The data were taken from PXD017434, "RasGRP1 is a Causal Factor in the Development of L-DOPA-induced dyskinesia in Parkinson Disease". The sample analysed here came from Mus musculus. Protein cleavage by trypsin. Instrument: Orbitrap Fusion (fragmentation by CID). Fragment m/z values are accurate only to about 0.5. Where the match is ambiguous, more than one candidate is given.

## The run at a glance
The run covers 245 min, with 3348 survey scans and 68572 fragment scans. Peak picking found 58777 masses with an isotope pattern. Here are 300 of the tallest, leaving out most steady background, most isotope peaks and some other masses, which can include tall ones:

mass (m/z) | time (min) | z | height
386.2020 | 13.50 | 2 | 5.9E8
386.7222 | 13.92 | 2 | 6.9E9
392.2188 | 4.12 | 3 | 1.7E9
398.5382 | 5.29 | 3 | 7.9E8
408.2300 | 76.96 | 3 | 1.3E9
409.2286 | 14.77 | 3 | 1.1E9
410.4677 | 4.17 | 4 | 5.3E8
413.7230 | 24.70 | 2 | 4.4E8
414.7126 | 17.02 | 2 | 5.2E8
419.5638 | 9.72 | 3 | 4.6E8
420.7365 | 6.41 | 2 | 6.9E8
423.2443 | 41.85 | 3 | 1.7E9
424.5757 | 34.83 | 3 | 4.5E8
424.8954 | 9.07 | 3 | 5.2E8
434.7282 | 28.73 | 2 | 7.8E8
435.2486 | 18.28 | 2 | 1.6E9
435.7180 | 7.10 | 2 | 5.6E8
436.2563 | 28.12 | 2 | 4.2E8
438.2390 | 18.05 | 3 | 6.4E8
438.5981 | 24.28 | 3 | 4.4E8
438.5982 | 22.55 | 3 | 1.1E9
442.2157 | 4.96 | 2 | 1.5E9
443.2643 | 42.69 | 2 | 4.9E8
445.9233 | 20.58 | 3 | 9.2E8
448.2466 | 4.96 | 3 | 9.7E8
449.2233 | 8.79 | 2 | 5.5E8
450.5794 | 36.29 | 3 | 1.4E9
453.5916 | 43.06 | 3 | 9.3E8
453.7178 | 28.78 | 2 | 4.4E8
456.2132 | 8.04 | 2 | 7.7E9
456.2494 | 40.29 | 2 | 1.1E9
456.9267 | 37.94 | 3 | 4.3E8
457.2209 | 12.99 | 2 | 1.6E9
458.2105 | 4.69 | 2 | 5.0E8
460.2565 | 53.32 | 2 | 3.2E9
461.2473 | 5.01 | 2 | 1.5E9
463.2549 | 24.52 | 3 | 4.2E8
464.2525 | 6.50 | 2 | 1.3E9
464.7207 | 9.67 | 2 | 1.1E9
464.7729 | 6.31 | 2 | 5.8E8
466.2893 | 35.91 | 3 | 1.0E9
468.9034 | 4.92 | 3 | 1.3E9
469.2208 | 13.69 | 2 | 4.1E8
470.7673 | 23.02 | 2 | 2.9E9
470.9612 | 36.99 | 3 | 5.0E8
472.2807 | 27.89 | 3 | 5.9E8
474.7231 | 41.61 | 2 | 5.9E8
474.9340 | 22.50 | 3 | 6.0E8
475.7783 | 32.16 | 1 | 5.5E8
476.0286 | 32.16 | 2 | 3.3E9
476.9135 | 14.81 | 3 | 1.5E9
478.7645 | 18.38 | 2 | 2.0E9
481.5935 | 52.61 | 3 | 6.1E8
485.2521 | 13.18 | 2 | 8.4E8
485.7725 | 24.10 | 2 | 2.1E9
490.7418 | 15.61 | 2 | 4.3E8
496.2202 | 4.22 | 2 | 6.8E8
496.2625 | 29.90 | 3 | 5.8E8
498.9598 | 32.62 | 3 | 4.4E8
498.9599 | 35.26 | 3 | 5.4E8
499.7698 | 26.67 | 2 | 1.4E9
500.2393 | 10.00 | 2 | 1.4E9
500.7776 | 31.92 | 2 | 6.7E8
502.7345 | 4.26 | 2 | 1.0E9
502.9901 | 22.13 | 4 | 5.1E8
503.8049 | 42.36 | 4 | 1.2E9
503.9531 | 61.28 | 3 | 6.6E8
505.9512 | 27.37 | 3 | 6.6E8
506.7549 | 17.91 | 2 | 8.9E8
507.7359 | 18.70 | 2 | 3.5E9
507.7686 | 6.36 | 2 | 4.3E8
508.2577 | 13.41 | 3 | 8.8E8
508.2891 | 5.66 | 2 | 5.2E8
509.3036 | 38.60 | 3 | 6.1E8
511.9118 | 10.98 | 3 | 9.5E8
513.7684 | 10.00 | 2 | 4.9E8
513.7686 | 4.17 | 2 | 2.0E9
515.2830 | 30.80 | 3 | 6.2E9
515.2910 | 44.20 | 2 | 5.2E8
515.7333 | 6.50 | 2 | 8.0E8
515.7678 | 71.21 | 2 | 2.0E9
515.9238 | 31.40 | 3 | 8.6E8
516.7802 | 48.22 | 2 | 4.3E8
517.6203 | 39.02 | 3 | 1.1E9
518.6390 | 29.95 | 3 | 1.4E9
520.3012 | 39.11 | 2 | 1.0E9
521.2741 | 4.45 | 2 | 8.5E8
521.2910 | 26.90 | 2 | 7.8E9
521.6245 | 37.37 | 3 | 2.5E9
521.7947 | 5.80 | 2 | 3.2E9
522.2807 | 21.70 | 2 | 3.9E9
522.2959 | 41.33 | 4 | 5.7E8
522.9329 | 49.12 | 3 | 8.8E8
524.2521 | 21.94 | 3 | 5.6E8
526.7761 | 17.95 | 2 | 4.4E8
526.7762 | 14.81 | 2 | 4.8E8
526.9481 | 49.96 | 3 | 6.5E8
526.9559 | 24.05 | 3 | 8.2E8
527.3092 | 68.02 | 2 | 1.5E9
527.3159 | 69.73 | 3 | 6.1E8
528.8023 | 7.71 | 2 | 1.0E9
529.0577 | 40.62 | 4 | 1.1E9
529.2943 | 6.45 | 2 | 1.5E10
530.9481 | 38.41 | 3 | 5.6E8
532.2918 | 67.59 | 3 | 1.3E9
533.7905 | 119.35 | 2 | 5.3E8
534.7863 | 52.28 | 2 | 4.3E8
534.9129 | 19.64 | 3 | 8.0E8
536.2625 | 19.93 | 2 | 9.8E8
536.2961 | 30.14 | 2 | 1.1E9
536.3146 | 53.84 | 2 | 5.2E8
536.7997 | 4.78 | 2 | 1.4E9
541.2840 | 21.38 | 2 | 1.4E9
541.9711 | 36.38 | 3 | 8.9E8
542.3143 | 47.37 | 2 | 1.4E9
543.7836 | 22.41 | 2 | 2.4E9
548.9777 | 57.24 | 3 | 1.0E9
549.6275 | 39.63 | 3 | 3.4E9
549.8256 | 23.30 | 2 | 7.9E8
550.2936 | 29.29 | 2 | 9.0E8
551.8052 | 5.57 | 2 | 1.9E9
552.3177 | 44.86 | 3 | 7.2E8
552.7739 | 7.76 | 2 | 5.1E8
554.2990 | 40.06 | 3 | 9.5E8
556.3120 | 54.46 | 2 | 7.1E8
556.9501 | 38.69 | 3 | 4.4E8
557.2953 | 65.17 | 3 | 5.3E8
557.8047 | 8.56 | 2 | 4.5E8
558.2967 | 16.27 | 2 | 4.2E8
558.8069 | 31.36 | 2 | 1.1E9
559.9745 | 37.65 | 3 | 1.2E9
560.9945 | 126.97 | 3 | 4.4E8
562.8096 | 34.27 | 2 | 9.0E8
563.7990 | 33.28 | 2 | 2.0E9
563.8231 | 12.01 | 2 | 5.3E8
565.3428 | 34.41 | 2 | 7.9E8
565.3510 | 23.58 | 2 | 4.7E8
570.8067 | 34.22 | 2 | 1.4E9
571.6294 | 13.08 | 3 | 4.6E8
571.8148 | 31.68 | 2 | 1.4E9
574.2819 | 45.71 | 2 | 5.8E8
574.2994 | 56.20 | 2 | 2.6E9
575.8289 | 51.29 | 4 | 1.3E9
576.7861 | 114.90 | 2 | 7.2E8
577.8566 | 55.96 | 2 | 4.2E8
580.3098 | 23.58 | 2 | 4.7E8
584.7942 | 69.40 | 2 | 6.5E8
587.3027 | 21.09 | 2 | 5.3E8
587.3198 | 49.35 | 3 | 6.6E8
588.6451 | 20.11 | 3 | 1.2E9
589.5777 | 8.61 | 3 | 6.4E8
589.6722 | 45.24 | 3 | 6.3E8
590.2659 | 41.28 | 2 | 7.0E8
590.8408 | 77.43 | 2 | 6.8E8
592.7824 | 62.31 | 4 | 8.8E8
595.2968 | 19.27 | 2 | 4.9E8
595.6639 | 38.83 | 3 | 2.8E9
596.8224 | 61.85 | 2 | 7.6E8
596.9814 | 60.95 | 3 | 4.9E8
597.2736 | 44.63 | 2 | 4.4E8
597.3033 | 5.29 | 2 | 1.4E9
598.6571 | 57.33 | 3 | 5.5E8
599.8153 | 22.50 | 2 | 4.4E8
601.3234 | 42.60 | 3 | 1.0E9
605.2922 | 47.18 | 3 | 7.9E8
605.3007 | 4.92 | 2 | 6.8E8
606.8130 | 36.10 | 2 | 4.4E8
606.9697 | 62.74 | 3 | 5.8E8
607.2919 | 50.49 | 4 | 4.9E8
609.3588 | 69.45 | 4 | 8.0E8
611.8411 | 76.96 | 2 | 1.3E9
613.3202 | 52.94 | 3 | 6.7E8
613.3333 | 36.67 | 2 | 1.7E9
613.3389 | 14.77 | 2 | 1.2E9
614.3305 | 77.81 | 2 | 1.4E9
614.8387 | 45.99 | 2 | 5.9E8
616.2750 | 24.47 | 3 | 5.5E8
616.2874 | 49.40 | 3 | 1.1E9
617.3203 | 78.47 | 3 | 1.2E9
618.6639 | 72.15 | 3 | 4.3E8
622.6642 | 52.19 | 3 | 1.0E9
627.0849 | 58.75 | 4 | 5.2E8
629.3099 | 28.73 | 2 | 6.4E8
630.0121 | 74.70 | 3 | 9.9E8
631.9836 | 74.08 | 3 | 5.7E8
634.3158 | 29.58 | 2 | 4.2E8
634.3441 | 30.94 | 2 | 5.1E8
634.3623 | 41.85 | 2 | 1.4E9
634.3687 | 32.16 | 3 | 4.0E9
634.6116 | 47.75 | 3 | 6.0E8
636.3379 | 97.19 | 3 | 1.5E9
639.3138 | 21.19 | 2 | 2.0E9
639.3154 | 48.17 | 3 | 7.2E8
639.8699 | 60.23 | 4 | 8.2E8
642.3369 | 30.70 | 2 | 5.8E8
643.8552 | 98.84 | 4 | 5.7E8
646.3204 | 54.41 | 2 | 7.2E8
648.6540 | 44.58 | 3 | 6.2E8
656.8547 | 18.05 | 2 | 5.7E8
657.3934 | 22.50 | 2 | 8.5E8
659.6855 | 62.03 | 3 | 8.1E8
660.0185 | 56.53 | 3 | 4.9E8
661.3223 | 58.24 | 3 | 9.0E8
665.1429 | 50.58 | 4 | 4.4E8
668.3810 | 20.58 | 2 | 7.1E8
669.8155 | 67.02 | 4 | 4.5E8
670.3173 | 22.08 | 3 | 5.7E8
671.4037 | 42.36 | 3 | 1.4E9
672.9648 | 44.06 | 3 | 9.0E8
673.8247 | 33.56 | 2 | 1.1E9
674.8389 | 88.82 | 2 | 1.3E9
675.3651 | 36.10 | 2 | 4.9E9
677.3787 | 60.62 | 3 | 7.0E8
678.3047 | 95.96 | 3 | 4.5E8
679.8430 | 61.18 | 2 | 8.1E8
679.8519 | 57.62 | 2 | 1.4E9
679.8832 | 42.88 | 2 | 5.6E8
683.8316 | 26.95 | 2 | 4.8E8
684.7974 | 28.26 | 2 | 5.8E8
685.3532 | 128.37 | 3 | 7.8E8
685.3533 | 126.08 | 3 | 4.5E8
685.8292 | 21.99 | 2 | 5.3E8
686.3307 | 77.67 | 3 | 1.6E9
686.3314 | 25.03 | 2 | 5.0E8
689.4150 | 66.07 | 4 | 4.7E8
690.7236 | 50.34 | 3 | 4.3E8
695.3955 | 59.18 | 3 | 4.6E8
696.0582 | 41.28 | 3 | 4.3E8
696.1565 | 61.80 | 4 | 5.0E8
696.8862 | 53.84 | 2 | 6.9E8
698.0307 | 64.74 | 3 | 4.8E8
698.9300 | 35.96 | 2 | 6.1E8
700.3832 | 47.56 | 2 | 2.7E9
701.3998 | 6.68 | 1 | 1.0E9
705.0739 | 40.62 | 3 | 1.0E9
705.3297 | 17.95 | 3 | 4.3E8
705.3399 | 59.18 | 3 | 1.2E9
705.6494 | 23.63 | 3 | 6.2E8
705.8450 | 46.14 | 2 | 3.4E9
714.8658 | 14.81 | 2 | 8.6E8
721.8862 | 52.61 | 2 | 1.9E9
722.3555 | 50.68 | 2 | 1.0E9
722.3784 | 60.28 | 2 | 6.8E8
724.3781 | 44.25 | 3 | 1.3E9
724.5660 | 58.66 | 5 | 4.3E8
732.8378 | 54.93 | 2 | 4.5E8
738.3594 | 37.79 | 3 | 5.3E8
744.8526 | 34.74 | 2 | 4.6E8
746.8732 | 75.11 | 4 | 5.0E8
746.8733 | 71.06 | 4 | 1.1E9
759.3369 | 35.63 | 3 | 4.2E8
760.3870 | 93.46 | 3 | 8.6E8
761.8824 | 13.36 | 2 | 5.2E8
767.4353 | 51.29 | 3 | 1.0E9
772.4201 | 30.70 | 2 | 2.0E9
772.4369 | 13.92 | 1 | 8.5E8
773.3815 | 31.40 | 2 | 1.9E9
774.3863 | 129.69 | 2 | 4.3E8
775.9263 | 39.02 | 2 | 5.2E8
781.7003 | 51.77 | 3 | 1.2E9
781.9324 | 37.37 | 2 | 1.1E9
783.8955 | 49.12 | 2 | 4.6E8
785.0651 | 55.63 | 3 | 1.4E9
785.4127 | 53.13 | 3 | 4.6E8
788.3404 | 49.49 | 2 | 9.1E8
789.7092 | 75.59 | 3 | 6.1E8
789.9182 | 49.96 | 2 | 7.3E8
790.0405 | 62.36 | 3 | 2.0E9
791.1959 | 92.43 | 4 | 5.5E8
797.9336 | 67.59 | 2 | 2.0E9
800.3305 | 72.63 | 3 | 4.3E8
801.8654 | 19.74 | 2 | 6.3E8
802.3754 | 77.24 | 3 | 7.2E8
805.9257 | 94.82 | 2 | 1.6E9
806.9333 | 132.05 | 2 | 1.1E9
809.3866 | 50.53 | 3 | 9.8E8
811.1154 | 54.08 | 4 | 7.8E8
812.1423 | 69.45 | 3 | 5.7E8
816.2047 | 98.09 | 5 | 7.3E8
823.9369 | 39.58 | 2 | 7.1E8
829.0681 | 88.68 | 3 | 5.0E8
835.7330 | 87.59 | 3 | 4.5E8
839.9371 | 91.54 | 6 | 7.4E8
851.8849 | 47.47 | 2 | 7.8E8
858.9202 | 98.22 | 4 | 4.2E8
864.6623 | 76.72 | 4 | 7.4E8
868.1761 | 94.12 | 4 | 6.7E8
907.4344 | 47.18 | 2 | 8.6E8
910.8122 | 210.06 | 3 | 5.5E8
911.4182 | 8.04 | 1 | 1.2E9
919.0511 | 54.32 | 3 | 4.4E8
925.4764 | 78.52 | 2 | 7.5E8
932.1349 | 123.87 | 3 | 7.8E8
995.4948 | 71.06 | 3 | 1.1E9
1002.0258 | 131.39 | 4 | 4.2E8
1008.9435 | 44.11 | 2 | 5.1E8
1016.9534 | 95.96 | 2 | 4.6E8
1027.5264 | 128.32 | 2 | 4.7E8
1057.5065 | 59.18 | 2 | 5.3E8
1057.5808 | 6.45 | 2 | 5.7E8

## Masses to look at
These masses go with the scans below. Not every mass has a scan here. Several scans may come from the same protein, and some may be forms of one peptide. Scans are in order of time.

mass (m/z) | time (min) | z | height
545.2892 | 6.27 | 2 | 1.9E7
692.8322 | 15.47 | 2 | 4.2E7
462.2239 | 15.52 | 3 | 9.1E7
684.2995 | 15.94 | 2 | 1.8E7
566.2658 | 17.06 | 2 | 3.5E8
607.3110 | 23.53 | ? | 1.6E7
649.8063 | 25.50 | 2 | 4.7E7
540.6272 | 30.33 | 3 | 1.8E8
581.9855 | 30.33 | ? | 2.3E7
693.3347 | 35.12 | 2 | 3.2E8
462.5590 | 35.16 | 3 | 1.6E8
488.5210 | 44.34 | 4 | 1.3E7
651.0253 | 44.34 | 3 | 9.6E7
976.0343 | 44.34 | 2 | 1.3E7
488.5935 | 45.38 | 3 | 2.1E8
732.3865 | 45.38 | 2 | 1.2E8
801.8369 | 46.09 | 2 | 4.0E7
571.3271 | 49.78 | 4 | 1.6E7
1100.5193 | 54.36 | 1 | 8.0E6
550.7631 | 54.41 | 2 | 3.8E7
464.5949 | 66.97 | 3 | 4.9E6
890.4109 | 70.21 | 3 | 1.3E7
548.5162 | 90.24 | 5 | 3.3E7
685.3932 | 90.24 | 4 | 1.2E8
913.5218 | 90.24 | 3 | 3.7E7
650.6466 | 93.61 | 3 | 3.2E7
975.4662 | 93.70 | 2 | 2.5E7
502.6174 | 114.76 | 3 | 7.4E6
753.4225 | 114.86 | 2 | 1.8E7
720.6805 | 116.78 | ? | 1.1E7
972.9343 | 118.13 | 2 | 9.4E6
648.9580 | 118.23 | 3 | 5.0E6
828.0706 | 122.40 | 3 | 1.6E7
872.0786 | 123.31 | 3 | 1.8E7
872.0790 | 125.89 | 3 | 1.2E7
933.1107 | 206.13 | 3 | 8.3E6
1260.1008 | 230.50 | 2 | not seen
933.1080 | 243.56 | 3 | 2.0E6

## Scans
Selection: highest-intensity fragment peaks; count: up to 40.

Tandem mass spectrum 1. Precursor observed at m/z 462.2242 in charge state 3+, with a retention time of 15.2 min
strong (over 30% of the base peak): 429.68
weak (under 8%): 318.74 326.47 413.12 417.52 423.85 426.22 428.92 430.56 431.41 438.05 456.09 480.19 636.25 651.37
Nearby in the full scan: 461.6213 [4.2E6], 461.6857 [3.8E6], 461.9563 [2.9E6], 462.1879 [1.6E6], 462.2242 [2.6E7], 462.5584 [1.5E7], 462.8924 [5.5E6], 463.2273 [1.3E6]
Assignment: (tmt)-HAS(ph)EPQPGPR
Reliability: 0.90
Source protein: Disks large-associated protein 3 (Dlgap3, Q6PFD5)
Marked peaks: {"b4-H3PO4 2+": 318.74, "y6 2+": 326.47, "y4": 426.22, "p-H3PO4 3+": 429.68, "b6-H3PO4 2+": 431.41, "y6": 651.37}

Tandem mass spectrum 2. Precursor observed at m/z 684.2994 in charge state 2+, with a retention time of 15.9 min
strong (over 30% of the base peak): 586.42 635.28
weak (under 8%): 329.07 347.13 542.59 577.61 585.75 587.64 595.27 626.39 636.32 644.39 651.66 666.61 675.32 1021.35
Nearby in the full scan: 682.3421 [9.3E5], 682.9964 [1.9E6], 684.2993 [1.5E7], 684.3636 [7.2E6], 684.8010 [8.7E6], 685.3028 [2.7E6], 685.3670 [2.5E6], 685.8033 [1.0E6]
Assignment: (tmt)-RS(ph)SS(ph)VDTAR
Reliability: 0.40
Other possibilities: (tmt)-RSS(ph)S(ph)VDTAR (prob. 0.35); (tmt)-RS(ph)S(ph)SVDTAR (prob. 0.10)
The peaks do not settle the modification site.
Source protein: Disks large-associated protein 3 (Dlgap3, Q6PFD5)
Marked peaks, assuming the first: {"y3": 347.13, "p-H3PO4 2+": 635.28, "p-H2O 2+": 675.32, "b6": 1021.35}

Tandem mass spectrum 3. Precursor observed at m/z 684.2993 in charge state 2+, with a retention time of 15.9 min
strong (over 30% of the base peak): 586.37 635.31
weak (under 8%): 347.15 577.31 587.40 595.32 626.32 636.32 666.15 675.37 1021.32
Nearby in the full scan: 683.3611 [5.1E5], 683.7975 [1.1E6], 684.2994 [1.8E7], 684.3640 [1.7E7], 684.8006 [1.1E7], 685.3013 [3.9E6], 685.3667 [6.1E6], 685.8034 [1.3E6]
Assignment: (tmt)-RS(ph)SS(ph)VDTAR
Reliability: 0.20
Other possibilities: (tmt)-RSS(ph)S(ph)VDTAR (prob. 0.20); (tmt)-RS(ph)S(ph)SVDTAR (prob. 0.20)
The peaks do not settle the modification site.
Source protein: Disks large-associated protein 3 (Dlgap3, Q6PFD5), if the peptide is right
Marked peaks, assuming the first: {"y3": 347.15, "p-H3PO4 2+": 635.31, "p-H2O 2+": 675.37, "b6": 1021.32}

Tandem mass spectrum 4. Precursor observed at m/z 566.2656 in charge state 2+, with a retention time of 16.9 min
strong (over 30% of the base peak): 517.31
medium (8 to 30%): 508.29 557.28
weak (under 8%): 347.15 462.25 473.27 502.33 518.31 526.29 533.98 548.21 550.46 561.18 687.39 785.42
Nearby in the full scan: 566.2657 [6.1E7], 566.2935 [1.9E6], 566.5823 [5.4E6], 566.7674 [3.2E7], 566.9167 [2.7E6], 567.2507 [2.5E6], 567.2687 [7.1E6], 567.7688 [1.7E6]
Assignment: (tmt)-S(ph)SSVDTAR
Reliability: 0.35
Other possibilities: (tmt)-SSS(ph)VDTAR (prob. 0.30); (tmt)-SS(ph)SVDTAR (prob. 0.30)
The peaks do not settle the modification site.
Source protein: Disks large-associated protein 3 (Dlgap3, Q6PFD5)
Marked peaks, assuming the first: {"y3": 347.15, "b3-H3PO4": 473.27, "p-H3PO4 2+": 517.31, "p-H2O 2+": 557.28, "b5-H3PO4": 687.39, "b5": 785.42}

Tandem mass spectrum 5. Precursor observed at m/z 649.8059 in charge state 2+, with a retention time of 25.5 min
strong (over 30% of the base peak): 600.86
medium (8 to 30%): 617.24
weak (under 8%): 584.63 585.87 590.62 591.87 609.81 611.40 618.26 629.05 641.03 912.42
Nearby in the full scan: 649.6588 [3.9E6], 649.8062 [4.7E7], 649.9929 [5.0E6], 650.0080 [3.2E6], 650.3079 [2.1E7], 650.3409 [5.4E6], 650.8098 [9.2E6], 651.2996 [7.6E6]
Assignment: (tmt)-TLGGGGGGGS(ph)GGR
Reliability: 0.45
Other possibilities: (tmt)-T(ph)LGGGGGGGSGGR (prob. 0.10)
The peaks do not settle the modification site.
Source protein: SRC kinase signaling inhibitor 1 (Srcin1, Q9QWI6), if the peptide is right
Marked peaks, assuming the first: {"p-H3PO4 2+": 600.86, "p-H2O 2+": 641.03, "b10-H3PO4": 912.42}

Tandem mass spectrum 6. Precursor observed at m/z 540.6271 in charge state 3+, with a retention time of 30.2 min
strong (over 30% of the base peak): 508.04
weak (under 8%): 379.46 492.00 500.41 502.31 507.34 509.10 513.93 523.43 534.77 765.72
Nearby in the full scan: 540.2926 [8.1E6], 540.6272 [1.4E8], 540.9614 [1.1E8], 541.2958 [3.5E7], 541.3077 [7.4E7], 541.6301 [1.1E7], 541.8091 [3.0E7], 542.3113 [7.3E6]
Assignment: (tmt)-SHS(ph)LEAPGK(tmt)R
Reliability: 0.50
Other possibilities: (tmt)-S(ph)HSLEAPGK(tmt)R (prob. 0.10)
The peaks do not settle the modification site.
Source protein: Disks large-associated protein 3 (Dlgap3, Q6PFD5), if the peptide is right
Marked peaks, assuming the first: {"y5 2+": 379.46, "y7 2+": 500.41, "p-H3PO4 3+": 508.04}

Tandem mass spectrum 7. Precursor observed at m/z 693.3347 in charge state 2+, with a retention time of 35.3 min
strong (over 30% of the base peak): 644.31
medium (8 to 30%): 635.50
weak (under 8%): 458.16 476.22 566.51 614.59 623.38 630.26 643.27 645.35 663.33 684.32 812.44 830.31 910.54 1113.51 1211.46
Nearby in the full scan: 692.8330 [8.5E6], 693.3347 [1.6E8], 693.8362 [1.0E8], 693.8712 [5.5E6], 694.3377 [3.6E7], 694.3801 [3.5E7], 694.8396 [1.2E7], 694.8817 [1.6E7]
Assignment: (tmt)-ERS(ph)LDSVDR
Reliability: 0.80
Other possibilities: (tmt)-ERSLDS(ph)VDR (prob. 0.10)
The peaks do not settle the modification site.
Source protein: Disks large-associated protein 3 (Dlgap3, Q6PFD5)
Marked peaks, assuming the first: {"y4": 476.22, "p-H3PO4 2+": 644.31, "p-H2O 2+": 684.32, "b5-H3PO4": 812.44, "b5": 910.54, "b8-H3PO4": 1113.51, "b8": 1211.46}

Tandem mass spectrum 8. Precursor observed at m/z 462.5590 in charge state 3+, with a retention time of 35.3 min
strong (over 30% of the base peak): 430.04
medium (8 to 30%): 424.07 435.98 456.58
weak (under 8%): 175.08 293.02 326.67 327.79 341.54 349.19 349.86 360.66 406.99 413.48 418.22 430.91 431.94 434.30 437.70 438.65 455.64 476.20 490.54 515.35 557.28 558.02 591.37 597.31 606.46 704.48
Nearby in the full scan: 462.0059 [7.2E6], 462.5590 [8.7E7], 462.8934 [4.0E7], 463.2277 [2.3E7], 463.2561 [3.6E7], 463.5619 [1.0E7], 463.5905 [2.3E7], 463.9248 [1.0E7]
Assignment: (tmt)-ERS(ph)LDSVDR
Reliability: 0.99
Source protein: Disks large-associated protein 3 (Dlgap3, Q6PFD5)
Marked peaks: {"y1": 175.08, "b3-H3PO4 2+": 293.02, "b4-H3PO4 2+": 349.19, "b5-H3PO4 2+": 406.99, "p-H3PO4 3+": 430.04, "y7 2+": 435.98, "b5 2+": 455.64, "p-H2O 3+": 456.58, "y4": 476.20, "b2": 515.35, "b8-H3PO4 2+": 557.28, "y5": 591.37, "b8 2+": 606.46}

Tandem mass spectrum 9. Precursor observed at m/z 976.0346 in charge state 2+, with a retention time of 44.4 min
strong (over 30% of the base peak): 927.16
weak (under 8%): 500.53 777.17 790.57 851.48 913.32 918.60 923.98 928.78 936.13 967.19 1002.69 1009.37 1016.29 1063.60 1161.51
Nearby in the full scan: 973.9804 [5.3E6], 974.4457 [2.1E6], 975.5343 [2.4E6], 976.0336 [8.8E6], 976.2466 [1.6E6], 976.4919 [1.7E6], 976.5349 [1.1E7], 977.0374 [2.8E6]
Assignment: (tmt)-AAQGPAGS(ph)PDK(tmt)GK(tmt)
Reliability: 0.90
Source protein: SRC kinase signaling inhibitor 1 (Srcin1, Q9QWI6)
Marked peaks: {"y3": 790.57, "b8-H3PO4": 851.48, "p-H3PO4 2+": 927.16, "y5": 1002.69, "b10-H3PO4": 1063.60, "b10": 1161.51}

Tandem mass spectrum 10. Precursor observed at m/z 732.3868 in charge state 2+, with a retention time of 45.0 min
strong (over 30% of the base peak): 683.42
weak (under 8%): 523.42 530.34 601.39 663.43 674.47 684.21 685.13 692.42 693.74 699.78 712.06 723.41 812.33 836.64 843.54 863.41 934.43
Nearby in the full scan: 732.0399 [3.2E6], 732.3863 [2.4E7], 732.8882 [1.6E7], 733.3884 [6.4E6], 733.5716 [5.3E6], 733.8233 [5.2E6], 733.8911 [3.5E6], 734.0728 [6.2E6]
Assignment: (tmt)-SHS(ph)LEAPGK(tmt)
Reliability: 0.50
Other possibilities: (tmt)-S(ph)HSLEAPGK(tmt) (prob. 0.40)
The peaks do not settle the modification site.
Source protein: Disks large-associated protein 3 (Dlgap3, Q6PFD5)
Marked peaks, assuming the first: {"b3-H3PO4": 523.42, "y3": 530.34, "y4": 601.39, "p-H3PO4 2+": 683.42, "p-H2O 2+": 723.41, "b5": 863.41, "b6": 934.43}

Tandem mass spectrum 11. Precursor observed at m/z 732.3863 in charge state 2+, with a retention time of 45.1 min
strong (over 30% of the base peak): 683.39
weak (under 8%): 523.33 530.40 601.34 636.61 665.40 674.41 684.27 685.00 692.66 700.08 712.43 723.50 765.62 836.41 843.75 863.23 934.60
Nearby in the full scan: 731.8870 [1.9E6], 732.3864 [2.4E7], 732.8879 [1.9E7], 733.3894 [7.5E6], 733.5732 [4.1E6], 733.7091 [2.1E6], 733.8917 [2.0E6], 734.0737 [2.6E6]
Assignment: (tmt)-SHS(ph)LEAPGK(tmt)
Reliability: 0.55
Other possibilities: (tmt)-S(ph)HSLEAPGK(tmt) (prob. 0.40)
The peaks do not settle the modification site.
Source protein: Disks large-associated protein 3 (Dlgap3, Q6PFD5)
Marked peaks, assuming the first: {"b3-H3PO4": 523.33, "y3": 530.40, "y4": 601.34, "p-H3PO4 2+": 683.39, "p-H2O 2+": 723.50, "b6-H3PO4": 836.41, "y6": 843.75, "b6": 934.60}

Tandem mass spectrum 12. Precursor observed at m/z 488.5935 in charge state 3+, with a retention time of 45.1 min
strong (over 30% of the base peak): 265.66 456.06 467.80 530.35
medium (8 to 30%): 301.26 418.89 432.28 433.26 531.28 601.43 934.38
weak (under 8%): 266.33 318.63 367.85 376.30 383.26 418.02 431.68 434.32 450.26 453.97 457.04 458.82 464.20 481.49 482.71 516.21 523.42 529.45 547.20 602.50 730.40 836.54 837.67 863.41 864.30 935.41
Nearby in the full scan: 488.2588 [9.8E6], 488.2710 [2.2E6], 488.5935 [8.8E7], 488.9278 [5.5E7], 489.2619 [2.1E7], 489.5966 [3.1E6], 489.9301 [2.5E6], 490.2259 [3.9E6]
Assignment: (tmt)-SHS(ph)LEAPGK(tmt)
Reliability: 0.80
Other possibilities: (tmt)-S(ph)HSLEAPGK(tmt) (prob. 0.20)
The peaks do not settle the modification site.
Source protein: Disks large-associated protein 3 (Dlgap3, Q6PFD5)
Marked peaks, assuming the first: {"y3 2+": 265.66, "y4 2+": 301.26, "b4-H3PO4 2+": 318.63, "y1": 376.30, "b5-H3PO4 2+": 383.26, "b6-H3PO4 2+": 418.89, "b5 2+": 432.28, "y2": 433.26, "y2 13C": 434.32, "p-H3PO4 3+": 456.06, "b6 2+": 467.80, "p-H2O 3+": 482.71, "b7 2+": 516.21, "y3": 530.35, "y3 13C": 531.28, "y4": 601.43, "y4 13C": 602.50, "y5": 730.40, "b6-H3PO4": 836.54, "b5": 863.41, "b5 13C": 864.30, "b6": 934.38, "b6 13C": 935.41}

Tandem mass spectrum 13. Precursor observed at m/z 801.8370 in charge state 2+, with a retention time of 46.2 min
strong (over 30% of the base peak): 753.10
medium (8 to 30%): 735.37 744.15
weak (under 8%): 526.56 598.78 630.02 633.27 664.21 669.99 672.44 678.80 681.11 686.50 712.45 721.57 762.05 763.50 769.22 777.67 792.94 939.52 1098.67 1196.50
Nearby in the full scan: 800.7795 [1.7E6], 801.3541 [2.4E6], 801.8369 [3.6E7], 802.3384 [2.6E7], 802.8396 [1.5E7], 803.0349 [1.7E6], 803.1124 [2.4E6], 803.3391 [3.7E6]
Assignment: (tmt)-RAS(ph)GEEQEC(cam)LD
Reliability: 0.99
Source protein: Purine-rich element-binding protein gamma (Purg, Q8R4E6)
Marked peaks: {"b8 2+": 598.78, "b9-H3PO4 2+": 630.02, "b9 2+": 678.80, "b10-H3PO4 2+": 686.50, "b5-H3PO4": 712.45, "b10 2+": 735.37, "p-H3PO4 2+": 753.10, "p-H2O 2+": 792.94, "b6": 939.52, "b8-H3PO4": 1098.67, "b8": 1196.50}

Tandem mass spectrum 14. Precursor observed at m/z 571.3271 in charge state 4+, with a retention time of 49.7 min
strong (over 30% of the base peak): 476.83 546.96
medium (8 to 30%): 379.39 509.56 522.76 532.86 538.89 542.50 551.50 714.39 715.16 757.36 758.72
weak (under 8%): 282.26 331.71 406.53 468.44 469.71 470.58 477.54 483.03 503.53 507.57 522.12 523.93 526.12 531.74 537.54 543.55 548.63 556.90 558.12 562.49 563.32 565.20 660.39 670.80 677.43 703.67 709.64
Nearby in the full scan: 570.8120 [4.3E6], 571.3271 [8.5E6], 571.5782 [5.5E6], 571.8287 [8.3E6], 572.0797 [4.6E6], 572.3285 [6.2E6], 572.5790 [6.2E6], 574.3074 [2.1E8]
Assignment: (tmt)-TEK(tmt)PSK(tmt)S(ph)PPPPPPR
Reliability: 0.70
Other possibilities: (tmt)-TEK(tmt)PS(ph)K(tmt)SPPPPPPR (prob. 0.20)
The peaks do not settle the modification site.
Source protein: SRC kinase signaling inhibitor 1 (Srcin1, Q9QWI6)
Marked peaks, assuming the first: {"y5 2+": 282.26, "y7 2+": 379.39, "b7-H3PO4 3+": 476.83, "b7 3+": 509.56, "p-H3PO4 4+": 546.96, "b7-H3PO4 2+": 714.39, "y7": 757.36}

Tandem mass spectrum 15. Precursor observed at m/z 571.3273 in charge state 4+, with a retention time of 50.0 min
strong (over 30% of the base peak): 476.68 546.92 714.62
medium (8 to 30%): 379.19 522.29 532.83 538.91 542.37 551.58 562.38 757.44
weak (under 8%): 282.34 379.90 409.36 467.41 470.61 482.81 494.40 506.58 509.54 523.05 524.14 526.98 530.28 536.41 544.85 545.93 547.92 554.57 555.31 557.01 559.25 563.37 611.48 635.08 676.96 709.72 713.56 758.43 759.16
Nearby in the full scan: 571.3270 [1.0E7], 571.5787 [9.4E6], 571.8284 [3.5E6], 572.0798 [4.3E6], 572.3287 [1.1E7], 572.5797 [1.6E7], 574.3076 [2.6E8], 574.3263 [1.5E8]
Assignment: (tmt)-TEK(tmt)PSK(tmt)S(ph)PPPPPPR
Reliability: 0.55
Other possibilities: (tmt)-TEK(tmt)PS(ph)K(tmt)SPPPPPPR (prob. 0.05)
The peaks do not settle the modification site.
Source protein: SRC kinase signaling inhibitor 1 (Srcin1, Q9QWI6), if the peptide is right
Marked peaks, assuming the first: {"y7 2+": 379.19, "b7-H3PO4 3+": 476.68, "p-H3PO4 4+": 546.92, "b7-H3PO4 2+": 714.62, "y7": 757.44, "y7 13C": 758.43}

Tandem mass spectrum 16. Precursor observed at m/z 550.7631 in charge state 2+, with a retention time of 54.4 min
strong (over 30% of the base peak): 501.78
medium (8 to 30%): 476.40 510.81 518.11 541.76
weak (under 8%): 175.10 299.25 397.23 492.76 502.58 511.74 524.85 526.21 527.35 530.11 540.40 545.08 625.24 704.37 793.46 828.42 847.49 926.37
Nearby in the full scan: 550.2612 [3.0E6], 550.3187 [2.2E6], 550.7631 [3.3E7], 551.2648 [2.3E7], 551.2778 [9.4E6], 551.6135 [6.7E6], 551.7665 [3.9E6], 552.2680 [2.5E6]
Assignment: (tmt)-S(ph)LDSVDR
Reliability: 0.95
Source protein: Disks large-associated protein 3 (Dlgap3, Q6PFD5)
Marked peaks: {"y1": 175.10, "y4": 476.40, "p-H3PO4 2+": 501.78, "b3-H3PO4": 527.35, "p-H2O 2+": 541.76, "b3": 625.24, "y6": 704.37, "b5-H2O": 793.46, "b6-H3PO4": 828.42, "b6": 926.37}

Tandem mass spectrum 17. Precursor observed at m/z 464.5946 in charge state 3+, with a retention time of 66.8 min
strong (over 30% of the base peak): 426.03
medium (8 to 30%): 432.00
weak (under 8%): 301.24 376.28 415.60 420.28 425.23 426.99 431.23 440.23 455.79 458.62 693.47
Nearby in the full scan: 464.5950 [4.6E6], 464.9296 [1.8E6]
Assignment: (tmt)-LPPSS(ph)PQK(tmt)
Reliability: 0.70
Other possibilities: (tmt)-LPPS(ph)SPQK(tmt) (prob. 0.20)
The peaks do not settle the modification site.
Source protein: SRC kinase signaling inhibitor 1 (Srcin1, Q9QWI6)
Marked peaks, assuming the first: {"y3 2+": 301.24, "p-H3PO4 3+": 432.00, "p-H2O 3+": 458.62, "b5-H3PO4": 693.47}

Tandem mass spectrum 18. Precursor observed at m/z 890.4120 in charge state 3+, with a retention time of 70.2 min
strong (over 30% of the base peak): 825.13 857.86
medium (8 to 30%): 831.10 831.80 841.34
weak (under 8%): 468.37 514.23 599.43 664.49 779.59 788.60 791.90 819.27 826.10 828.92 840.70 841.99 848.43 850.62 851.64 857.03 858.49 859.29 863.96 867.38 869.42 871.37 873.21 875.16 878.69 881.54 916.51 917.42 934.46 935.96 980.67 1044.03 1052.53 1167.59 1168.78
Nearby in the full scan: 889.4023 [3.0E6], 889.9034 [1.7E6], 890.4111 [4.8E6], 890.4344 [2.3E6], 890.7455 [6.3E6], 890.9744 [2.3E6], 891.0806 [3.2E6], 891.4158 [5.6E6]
Assignment: (tmt)-LSYAGGRPPS(ph)YAGS(ph)PVHHAAER
Reliability: 0.65
Other possibilities: (tmt)-LSYAGGRPPSY(ph)AGS(ph)PVHHAAER (prob. 0.10); (tmt)-LSYAGGRPPS(ph)Y(ph)AGSPVHHAAER (prob. 0.05); (tmt)-LS(ph)YAGGRPPSYAGS(ph)PVHHAAER (prob. 0.05)
The peaks do not settle the modification site.
Source protein: SRC kinase signaling inhibitor 1 (Srcin1, Q9QWI6)
Marked peaks, assuming the first: {"b10-H3PO4 2+": 599.43, "p-H3PO4 3+": 857.86, "b7": 934.46, "b17 2+": 1044.03}

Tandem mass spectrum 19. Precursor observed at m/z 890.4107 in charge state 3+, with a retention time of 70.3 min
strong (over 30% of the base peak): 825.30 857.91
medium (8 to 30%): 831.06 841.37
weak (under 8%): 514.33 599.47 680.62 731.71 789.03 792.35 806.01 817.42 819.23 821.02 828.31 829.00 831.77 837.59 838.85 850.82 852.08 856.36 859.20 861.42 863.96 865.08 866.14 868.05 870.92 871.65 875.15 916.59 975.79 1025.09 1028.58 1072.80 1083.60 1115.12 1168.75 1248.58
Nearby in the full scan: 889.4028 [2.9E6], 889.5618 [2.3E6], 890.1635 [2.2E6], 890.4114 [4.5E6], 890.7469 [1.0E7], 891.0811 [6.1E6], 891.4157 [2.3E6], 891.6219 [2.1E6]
Assignment: (tmt)-LSYAGGRPPS(ph)YAGS(ph)PVHHAAER
Reliability: 0.40
Other possibilities: (tmt)-LS(ph)YAGGRPPSYAGS(ph)PVHHAAER (prob. 0.35)
The peaks do not settle the modification site.
Source protein: SRC kinase signaling inhibitor 1 (Srcin1, Q9QWI6), if the peptide is right
Marked peaks, assuming the first: {"b10-H3PO4 2+": 599.47, "b14-H3PO4 2+": 828.31, "p-H3PO4 3+": 857.91, "y9": 1083.60, "y21-H3PO4 2+": 1115.12}

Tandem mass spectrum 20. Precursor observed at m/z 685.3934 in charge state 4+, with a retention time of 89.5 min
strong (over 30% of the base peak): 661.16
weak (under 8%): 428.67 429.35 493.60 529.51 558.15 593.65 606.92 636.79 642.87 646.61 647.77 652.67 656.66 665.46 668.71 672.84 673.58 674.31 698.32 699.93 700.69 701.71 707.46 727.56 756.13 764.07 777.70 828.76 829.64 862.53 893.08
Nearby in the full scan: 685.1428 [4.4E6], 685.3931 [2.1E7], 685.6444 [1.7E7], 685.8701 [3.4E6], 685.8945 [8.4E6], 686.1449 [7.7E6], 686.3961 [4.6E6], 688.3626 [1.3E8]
Assignment: (tmt)-K(tmt)AES(ph)EELEVQK(tmt)PQVK(tmt)
Reliability: 0.99
Source protein: SRC kinase signaling inhibitor 1 (Srcin1, Q9QWI6)
Marked peaks: {"b6-H3PO4 2+": 558.15, "p-H3PO4 4+": 661.16, "y8 2+": 707.46, "y9 2+": 764.07, "y10 2+": 828.76, "y11 2+": 893.08}

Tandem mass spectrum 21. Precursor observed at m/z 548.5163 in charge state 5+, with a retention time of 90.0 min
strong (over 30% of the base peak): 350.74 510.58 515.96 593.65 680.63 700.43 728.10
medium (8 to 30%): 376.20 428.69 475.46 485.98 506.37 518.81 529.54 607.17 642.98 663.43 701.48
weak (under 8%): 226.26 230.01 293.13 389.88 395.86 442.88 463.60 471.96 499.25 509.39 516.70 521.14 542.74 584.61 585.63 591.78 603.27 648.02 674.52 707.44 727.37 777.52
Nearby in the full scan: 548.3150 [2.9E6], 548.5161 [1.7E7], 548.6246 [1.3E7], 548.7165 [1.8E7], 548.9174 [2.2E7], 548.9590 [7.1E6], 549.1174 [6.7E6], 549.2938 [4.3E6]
Assignment: (tmt)-K(tmt)AES(ph)EELEVQK(tmt)PQVK(tmt)
Reliability: 0.99
Source protein: SRC kinase signaling inhibitor 1 (Srcin1, Q9QWI6)
Marked peaks: {"y4 2+": 350.74, "y1": 376.20, "b4-H3PO4 2+": 428.69, "y2": 475.46, "y6 2+": 593.65, "y3": 603.27, "b6 2+": 607.17, "y7 2+": 642.98, "b7 2+": 663.43, "b11 3+": 680.63, "y4": 700.43, "y4 13C": 701.48, "y8 2+": 707.44, "b8 2+": 728.10, "b9 2+": 777.52}

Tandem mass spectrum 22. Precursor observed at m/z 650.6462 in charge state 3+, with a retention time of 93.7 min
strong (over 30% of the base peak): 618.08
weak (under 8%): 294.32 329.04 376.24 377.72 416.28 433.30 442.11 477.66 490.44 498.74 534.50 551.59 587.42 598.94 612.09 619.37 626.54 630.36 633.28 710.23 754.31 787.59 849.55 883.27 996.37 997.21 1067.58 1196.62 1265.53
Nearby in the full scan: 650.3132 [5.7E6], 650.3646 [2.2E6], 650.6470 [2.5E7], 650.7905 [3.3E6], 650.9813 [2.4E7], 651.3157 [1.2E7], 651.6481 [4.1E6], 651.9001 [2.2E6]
Assignment: (tmt)-DSGSSSVFAES(ph)PGGK(tmt)
Reliability: 0.99
Source protein: SRC kinase signaling inhibitor 1 (Srcin1, Q9QWI6)
Marked peaks: {"y4 2+": 294.32, "y1": 376.24, "y2": 433.30, "y6 2+": 442.11, "y7 2+": 477.66, "y3": 490.44, "b9 2+": 534.50, "y8 2+": 551.59, "y4": 587.42, "b10 2+": 598.94, "p-H3PO4 3+": 618.08, "b11-H3PO4 2+": 633.28, "b7": 849.55, "b8": 996.37, "b8 13C": 997.21, "b9": 1067.58, "b10": 1196.62, "b11-H3PO4": 1265.53}

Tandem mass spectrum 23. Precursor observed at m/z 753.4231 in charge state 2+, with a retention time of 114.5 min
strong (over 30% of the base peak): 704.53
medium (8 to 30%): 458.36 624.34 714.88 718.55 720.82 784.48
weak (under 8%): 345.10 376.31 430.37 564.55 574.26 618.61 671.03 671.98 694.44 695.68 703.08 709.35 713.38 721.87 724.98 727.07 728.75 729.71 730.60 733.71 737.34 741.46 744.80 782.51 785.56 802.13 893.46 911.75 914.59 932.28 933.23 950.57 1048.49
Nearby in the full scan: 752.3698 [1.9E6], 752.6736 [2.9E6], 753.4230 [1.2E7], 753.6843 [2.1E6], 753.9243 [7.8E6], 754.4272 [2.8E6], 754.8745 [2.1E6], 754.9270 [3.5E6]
Assignment: (tmt)-DLPS(ph)PLPTK(tmt)
Reliability: 0.95
Source protein: Cold shock domain-containing protein C2 (Csdc2, Q91YQ3)
Marked peaks: {"b1": 345.10, "y1": 376.31, "b2": 458.36, "y3": 574.26, "b4-H3PO4": 624.34, "p-H3PO4 2+": 704.53, "y5": 784.48, "y5 13C": 785.56, "b6": 932.28, "y7-H3PO4": 950.57, "y7": 1048.49}

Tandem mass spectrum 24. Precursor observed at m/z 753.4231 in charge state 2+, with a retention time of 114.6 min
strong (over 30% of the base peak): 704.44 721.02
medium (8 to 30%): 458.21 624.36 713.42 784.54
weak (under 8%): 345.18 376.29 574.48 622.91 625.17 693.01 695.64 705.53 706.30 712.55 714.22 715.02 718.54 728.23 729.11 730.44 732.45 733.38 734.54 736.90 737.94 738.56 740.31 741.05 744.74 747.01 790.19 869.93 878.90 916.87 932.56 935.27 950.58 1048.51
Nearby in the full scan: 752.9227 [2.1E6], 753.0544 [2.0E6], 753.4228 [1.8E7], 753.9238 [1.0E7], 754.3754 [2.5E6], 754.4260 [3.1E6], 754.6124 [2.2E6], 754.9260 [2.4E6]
The same precursor as scan 23 and at about the same time. The peaks in common include that scan's b1, b2, b6, y1, y3, y5 and y7.
Assignment: (tmt)-DLPS(ph)PLPTK(tmt)
Reliability: 0.99
Source protein: Cold shock domain-containing protein C2 (Csdc2, Q91YQ3)
Marked peaks: {"b1": 345.18, "y1": 376.29, "b2": 458.21, "y3": 574.48, "b4-H3PO4": 624.36, "b4-H3PO4 13C": 625.17, "p-H3PO4 2+": 704.44, "y5": 784.54, "b6": 932.56, "y7-H3PO4": 950.58, "y7": 1048.51}

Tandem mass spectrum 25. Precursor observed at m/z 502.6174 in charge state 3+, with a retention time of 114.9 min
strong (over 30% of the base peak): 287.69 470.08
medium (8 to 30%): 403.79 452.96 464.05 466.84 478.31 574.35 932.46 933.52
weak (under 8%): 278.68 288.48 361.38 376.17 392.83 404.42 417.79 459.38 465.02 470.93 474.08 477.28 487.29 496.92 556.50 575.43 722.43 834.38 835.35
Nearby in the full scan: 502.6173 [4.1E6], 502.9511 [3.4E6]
The same neutral mass as scan 23, in a different charge state and at about the same time. Recurring here: that scan's b6, y1 and y3.
Assignment: (tmt)-DLPS(ph)PLPTK(tmt)
Reliability: 0.99
Source protein: Cold shock domain-containing protein C2 (Csdc2, Q91YQ3)
Marked peaks: {"y3 2+": 287.69, "b5-H3PO4 2+": 361.38, "y1": 376.17, "b6-H3PO4 2+": 417.79, "b6 2+": 466.84, "p-H3PO4 3+": 470.08, "y2": 477.28, "y3": 574.35, "y3 13C": 575.43, "b6-H3PO4": 834.38, "b6-H3PO4 13C": 835.35, "b6": 932.46, "b6 13C": 933.52}

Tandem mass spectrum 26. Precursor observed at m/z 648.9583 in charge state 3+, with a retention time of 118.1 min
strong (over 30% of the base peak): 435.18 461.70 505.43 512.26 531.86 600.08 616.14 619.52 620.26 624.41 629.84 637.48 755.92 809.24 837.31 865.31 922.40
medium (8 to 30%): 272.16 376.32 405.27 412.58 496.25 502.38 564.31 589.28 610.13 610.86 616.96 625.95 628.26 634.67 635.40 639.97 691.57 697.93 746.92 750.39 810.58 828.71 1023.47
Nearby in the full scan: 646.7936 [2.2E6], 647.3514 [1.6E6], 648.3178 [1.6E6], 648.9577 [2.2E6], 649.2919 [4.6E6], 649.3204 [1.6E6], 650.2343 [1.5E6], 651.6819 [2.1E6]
Assignment: (tmt)-SS(ph)PPMLSADDAEYPR
Reliability: 0.85
Other possibilities: (tmt)-S(ph)SPPMLSADDAEYPR (prob. 0.15)
The peaks do not settle the modification site.
Source protein: SRC kinase signaling inhibitor 1 (Srcin1, Q9QWI6)
Marked peaks, assuming the first: {"y2": 272.16, "b5 2+": 405.27, "y3": 435.18, "b7-H2O 2+": 496.25, "b7 2+": 505.43, "y9 2+": 512.26, "b8-H2O 2+": 531.86, "y4": 564.31, "b9-H2O 2+": 589.28, "p-H3PO4 3+": 616.14, "y11 2+": 634.67, "y5": 635.40, "b11 2+": 691.57, "b12-H2O 2+": 746.92, "y6": 750.39, "b12 2+": 755.92, "b5": 809.24, "b13 2+": 837.31, "y7": 865.31, "b6": 922.40, "y9": 1023.47}

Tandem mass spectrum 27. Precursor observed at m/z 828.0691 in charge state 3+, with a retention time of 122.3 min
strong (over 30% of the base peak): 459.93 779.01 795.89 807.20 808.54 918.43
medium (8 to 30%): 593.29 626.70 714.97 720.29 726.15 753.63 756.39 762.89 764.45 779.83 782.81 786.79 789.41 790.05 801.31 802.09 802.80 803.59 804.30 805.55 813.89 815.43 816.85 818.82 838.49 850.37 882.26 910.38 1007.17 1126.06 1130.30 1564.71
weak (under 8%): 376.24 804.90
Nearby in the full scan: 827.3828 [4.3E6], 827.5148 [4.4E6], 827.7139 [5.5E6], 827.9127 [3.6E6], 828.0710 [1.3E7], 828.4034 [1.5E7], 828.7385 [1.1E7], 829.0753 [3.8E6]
Assignment: (tmt)-ADSLDAPC(cam)AS(ph)PGLPTQDTK(tmt)
Reliability: 0.85
Source protein: Protein ZNF365 (Znf365, Q8BG89)
Marked peaks: {"y1": 376.24, "y6 2+": 459.93, "y9 2+": 593.29, "y4": 720.29, "b12 2+": 726.15, "b13 2+ or b14-H3PO4 2+": 782.81, "p-H3PO4 3+": 795.89, "y5-NH3": 804.30, "b15 2+ or b7-NH3": 882.26, "y6": 918.43, "b9": 1130.30, "b13": 1564.71}

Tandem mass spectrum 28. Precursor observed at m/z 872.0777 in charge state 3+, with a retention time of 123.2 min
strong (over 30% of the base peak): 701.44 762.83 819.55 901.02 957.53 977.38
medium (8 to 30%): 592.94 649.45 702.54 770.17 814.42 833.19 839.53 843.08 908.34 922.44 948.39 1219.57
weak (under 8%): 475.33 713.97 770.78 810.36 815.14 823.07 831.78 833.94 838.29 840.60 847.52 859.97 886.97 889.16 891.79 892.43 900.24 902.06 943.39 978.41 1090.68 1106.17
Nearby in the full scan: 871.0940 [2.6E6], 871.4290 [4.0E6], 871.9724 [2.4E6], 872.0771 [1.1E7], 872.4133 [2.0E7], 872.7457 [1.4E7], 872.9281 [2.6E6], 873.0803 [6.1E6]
Assignment: (tmt)-HSSATESADS(ph)IEIYIPEAQTR
Reliability: 0.55
Other possibilities: (tmt)-HSSATES(ph)ADSIEIYIPEAQTR (prob. 0.15); (tmt)-HSS(ph)ATESADSIEIYIPEAQTR (prob. 0.10); (tmt)-HS(ph)SATESADSIEIYIPEAQTR (prob. 0.10)
The peaks do not settle the modification site.
Source protein: Disks large-associated protein 3 (Dlgap3, Q6PFD5)
Marked peaks, assuming the first: {"y4": 475.33, "b10-H3PO4 2+": 592.94, "b11-H3PO4 2+": 649.45, "y6": 701.44, "y6 13C": 702.54, "b12-H3PO4 2+": 713.97, "b12 2+": 762.83, "b13-H3PO4 2+": 770.17, "b13-H2O 2+": 810.36, "y7": 814.42, "b13 2+": 819.55, "p-H3PO4 3+": 839.53, "y14 2+": 843.08, "y15 2+": 886.97, "b14 2+": 901.02, "b15-H3PO4 2+": 908.34, "b15-H2O 2+": 948.39, "b15 2+": 957.53, "y8": 977.38, "y8 13C": 978.41, "y9": 1090.68, "b18 2+": 1106.17, "y10": 1219.57}

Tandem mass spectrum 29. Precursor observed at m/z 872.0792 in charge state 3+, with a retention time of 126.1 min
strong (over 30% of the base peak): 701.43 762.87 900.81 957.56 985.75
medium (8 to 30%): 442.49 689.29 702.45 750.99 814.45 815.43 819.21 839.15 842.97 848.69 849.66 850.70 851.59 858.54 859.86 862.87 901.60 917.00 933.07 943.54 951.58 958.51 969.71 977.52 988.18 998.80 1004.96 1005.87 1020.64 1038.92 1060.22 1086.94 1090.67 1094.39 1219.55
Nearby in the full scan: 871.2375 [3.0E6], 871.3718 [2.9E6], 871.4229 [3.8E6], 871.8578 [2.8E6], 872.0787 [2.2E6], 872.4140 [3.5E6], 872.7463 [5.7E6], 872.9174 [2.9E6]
Assignment: (tmt)-HSSATESADS(ph)IEIYIPEAQTR
Reliability: 0.45
Other possibilities: (tmt)-HSSATES(ph)ADSIEIYIPEAQTR (prob. 0.20); (tmt)-HSS(ph)ATESADSIEIYIPEAQTR (prob. 0.10); (tmt)-HS(ph)SATESADSIEIYIPEAQTR (prob. 0.10)
The peaks do not settle the modification site.
Source protein: Disks large-associated protein 3 (Dlgap3, Q6PFD5)
Marked peaks, assuming the first: {"b11-H2O 2+": 689.29, "y6": 701.43, "y6 13C": 702.45, "b12 2+": 762.87, "y7": 814.45, "b14 2+": 900.81, "y16 2+": 951.58, "b15 2+": 957.56, "y8": 977.52, "y9": 1090.67, "y10": 1219.55}

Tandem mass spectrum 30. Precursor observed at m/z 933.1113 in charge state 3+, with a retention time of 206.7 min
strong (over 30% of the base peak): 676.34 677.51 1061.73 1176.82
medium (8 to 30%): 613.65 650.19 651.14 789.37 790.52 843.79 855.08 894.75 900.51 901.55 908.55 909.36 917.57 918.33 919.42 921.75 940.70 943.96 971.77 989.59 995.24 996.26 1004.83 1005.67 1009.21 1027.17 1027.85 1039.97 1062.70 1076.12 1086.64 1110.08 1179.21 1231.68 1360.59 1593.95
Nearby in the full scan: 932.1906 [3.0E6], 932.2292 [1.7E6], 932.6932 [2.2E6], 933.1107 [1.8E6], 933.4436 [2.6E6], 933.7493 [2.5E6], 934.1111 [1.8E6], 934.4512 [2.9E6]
Assignment: (tmt)-LSY(ph)ASAESLETMSEAELPLGFSR
Reliability: 0.40
Other possibilities: (tmt)-LSYAS(ph)AESLETMSEAELPLGFSR (prob. 0.20); (tmt)-LS(ph)YASAESLETMSEAELPLGFSR (prob. 0.15); (tmt)-LSYASAES(ph)LETMSEAELPLGFSR (prob. 0.10)
The peaks do not settle the modification site.
Source protein: SRC kinase signaling inhibitor 1 (Srcin1, Q9QWI6)
Marked peaks, assuming the first: {"y6": 676.34, "y6 13C": 677.51, "y7": 789.37, "y8-H2O": 900.51, "y8-H2O 13C": 901.55, "b15 2+": 940.70, "y9": 989.59, "b16 2+": 1004.83, "y19 2+": 1027.85, "b17 2+": 1061.73, "b18 2+": 1110.08, "b9": 1231.68, "b10": 1360.59}

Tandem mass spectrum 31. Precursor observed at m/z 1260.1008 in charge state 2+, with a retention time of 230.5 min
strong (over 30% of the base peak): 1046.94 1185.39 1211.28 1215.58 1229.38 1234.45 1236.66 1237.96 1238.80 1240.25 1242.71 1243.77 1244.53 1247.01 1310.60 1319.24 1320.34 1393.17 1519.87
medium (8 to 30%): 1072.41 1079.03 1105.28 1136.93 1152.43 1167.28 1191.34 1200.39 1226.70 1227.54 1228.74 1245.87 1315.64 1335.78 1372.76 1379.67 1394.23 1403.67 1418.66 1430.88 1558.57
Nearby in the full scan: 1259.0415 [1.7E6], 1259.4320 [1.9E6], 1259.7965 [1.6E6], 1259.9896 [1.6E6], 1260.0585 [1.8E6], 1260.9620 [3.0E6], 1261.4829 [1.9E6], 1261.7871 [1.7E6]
Assignment: unassigned

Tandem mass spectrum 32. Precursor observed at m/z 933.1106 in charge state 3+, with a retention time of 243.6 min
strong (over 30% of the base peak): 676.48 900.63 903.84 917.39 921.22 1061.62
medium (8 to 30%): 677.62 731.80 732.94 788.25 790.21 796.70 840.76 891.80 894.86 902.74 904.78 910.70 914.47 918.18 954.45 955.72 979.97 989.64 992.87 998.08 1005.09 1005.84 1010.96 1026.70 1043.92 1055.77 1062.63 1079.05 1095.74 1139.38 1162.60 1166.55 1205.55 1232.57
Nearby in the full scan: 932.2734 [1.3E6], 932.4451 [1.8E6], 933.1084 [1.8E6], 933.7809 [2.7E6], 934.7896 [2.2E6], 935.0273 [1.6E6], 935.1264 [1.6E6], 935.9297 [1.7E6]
Assignment: (tmt)-LSY(ph)ASAESLETMSEAELPLGFSR
Reliability: 0.25
Other possibilities: (tmt)-LSYAS(ph)AESLETMSEAELPLGFSR (prob. 0.20); (tmt)-LS(ph)YASAESLETMSEAELPLGFSR (prob. 0.20); (tmt)-LSYASAES(ph)LETMSEAELPLGFSR (prob. 0.15)
The peaks do not settle the modification site.
Source protein: SRC kinase signaling inhibitor 1 (Srcin1, Q9QWI6), if the peptide is right
Marked peaks, assuming the first: {"y6": 676.48, "y6 13C": 677.62, "y15 2+ or b13 2+": 840.76, "y9": 989.64, "b16 2+": 1005.09, "b17 2+": 1061.62, "b19 2+": 1166.55, "y11": 1205.55}

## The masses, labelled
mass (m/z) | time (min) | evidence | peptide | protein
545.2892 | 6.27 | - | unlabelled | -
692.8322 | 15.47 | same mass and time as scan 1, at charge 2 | (tmt)-HAS(ph)EPQPGPR | Dlgap3
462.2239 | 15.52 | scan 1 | (tmt)-HAS(ph)EPQPGPR | Dlgap3
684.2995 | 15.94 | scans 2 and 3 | (tmt)-RS(ph)SS(ph)VDTAR (site uncertain) | Dlgap3
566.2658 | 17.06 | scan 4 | (tmt)-S(ph)SSVDTAR (site uncertain) | Dlgap3
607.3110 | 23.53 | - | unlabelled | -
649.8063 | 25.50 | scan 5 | (tmt)-TLGGGGGGGS(ph)GGR (only a guess) | Srcin1, if the peptide is right
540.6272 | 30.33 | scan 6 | (tmt)-SHS(ph)LEAPGK(tmt)R (only a guess) | Dlgap3, if the peptide is right
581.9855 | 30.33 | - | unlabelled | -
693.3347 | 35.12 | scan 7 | (tmt)-ERS(ph)LDSVDR (site uncertain) | Dlgap3
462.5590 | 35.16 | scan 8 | (tmt)-ERS(ph)LDSVDR | Dlgap3
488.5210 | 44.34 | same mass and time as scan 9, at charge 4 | (tmt)-AAQGPAGS(ph)PDK(tmt)GK(tmt) | Srcin1
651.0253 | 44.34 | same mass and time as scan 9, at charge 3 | (tmt)-AAQGPAGS(ph)PDK(tmt)GK(tmt) | Srcin1
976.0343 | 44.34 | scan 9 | (tmt)-AAQGPAGS(ph)PDK(tmt)GK(tmt) | Srcin1
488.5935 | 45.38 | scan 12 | (tmt)-SHS(ph)LEAPGK(tmt) (site uncertain) | Dlgap3
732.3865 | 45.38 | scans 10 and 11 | (tmt)-SHS(ph)LEAPGK(tmt) (site uncertain) | Dlgap3
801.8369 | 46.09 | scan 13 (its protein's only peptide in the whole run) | (tmt)-RAS(ph)GEEQEC(cam)LD | Purg (rests on one peptide)
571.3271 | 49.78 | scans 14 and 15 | (tmt)-TEK(tmt)PSK(tmt)S(ph)PPPPPPR (site uncertain) | Srcin1
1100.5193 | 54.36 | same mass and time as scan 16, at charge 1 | (tmt)-S(ph)LDSVDR | Dlgap3
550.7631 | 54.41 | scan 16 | (tmt)-S(ph)LDSVDR | Dlgap3
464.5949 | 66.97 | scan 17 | (tmt)-LPPSS(ph)PQK(tmt) (site uncertain) | Srcin1
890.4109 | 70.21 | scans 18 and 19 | (tmt)-LSYAGGRPPS(ph)YAGS(ph)PVHHAAER (site uncertain) | Srcin1
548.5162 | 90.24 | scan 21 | (tmt)-K(tmt)AES(ph)EELEVQK(tmt)PQVK(tmt) | Srcin1
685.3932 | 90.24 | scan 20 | (tmt)-K(tmt)AES(ph)EELEVQK(tmt)PQVK(tmt) | Srcin1
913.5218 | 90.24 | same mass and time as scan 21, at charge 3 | (tmt)-K(tmt)AES(ph)EELEVQK(tmt)PQVK(tmt) | Srcin1
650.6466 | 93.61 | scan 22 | (tmt)-DSGSSSVFAES(ph)PGGK(tmt) | Srcin1
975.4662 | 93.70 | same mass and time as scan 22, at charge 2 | (tmt)-DSGSSSVFAES(ph)PGGK(tmt) | Srcin1
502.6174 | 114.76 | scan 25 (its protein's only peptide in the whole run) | (tmt)-DLPS(ph)PLPTK(tmt) | Csdc2 (rests on one peptide)
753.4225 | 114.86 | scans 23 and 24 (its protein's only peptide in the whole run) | (tmt)-DLPS(ph)PLPTK(tmt) | Csdc2 (rests on one peptide)
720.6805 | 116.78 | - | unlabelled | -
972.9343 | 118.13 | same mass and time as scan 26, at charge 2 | (tmt)-SS(ph)PPMLSADDAEYPR (site uncertain) | Srcin1
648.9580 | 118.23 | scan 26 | (tmt)-SS(ph)PPMLSADDAEYPR (site uncertain) | Srcin1
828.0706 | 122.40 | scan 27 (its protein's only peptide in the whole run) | (tmt)-ADSLDAPC(cam)AS(ph)PGLPTQDTK(tmt) | Znf365 (rests on one peptide)
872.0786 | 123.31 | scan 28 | (tmt)-HSSATESADS(ph)IEIYIPEAQTR (site uncertain) | Dlgap3
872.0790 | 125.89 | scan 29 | (tmt)-HSSATESADS(ph)IEIYIPEAQTR (site uncertain) | Dlgap3
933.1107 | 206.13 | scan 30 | (tmt)-LSY(ph)ASAESLETMSEAELPLGFSR (site uncertain) | Srcin1
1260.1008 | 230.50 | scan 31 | unlabelled | -
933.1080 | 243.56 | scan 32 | (tmt)-LSY(ph)ASAESLETMSEAELPLGFSR (only a guess) | Srcin1, if the peptide is right

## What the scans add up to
- Scans 1, 2, 4, 7, 8, 10, 11, 12, 16, 28 and 29: 7 peptides of Disks large-associated protein 3 (Dlgap3, Q6PFD5). These scans cover residues 183-191, 426-434, 710-719, 928-936 and 956-976 of its 977 residues. Scans 3 and 6 may belong here too.
- Scans 9, 14, 17, 18, 20, 21, 22, 26 and 30: 8 peptides of SRC kinase signaling inhibitor 1 (Srcin1, Q9QWI6). These scans cover residues 46-60, 204-226, 398-419, 536-543, 578-592, 1064-1077, 1107-1121 and 1178-1190 of its 1250 residues. Scans 5, 15, 19 and 32 may belong here too.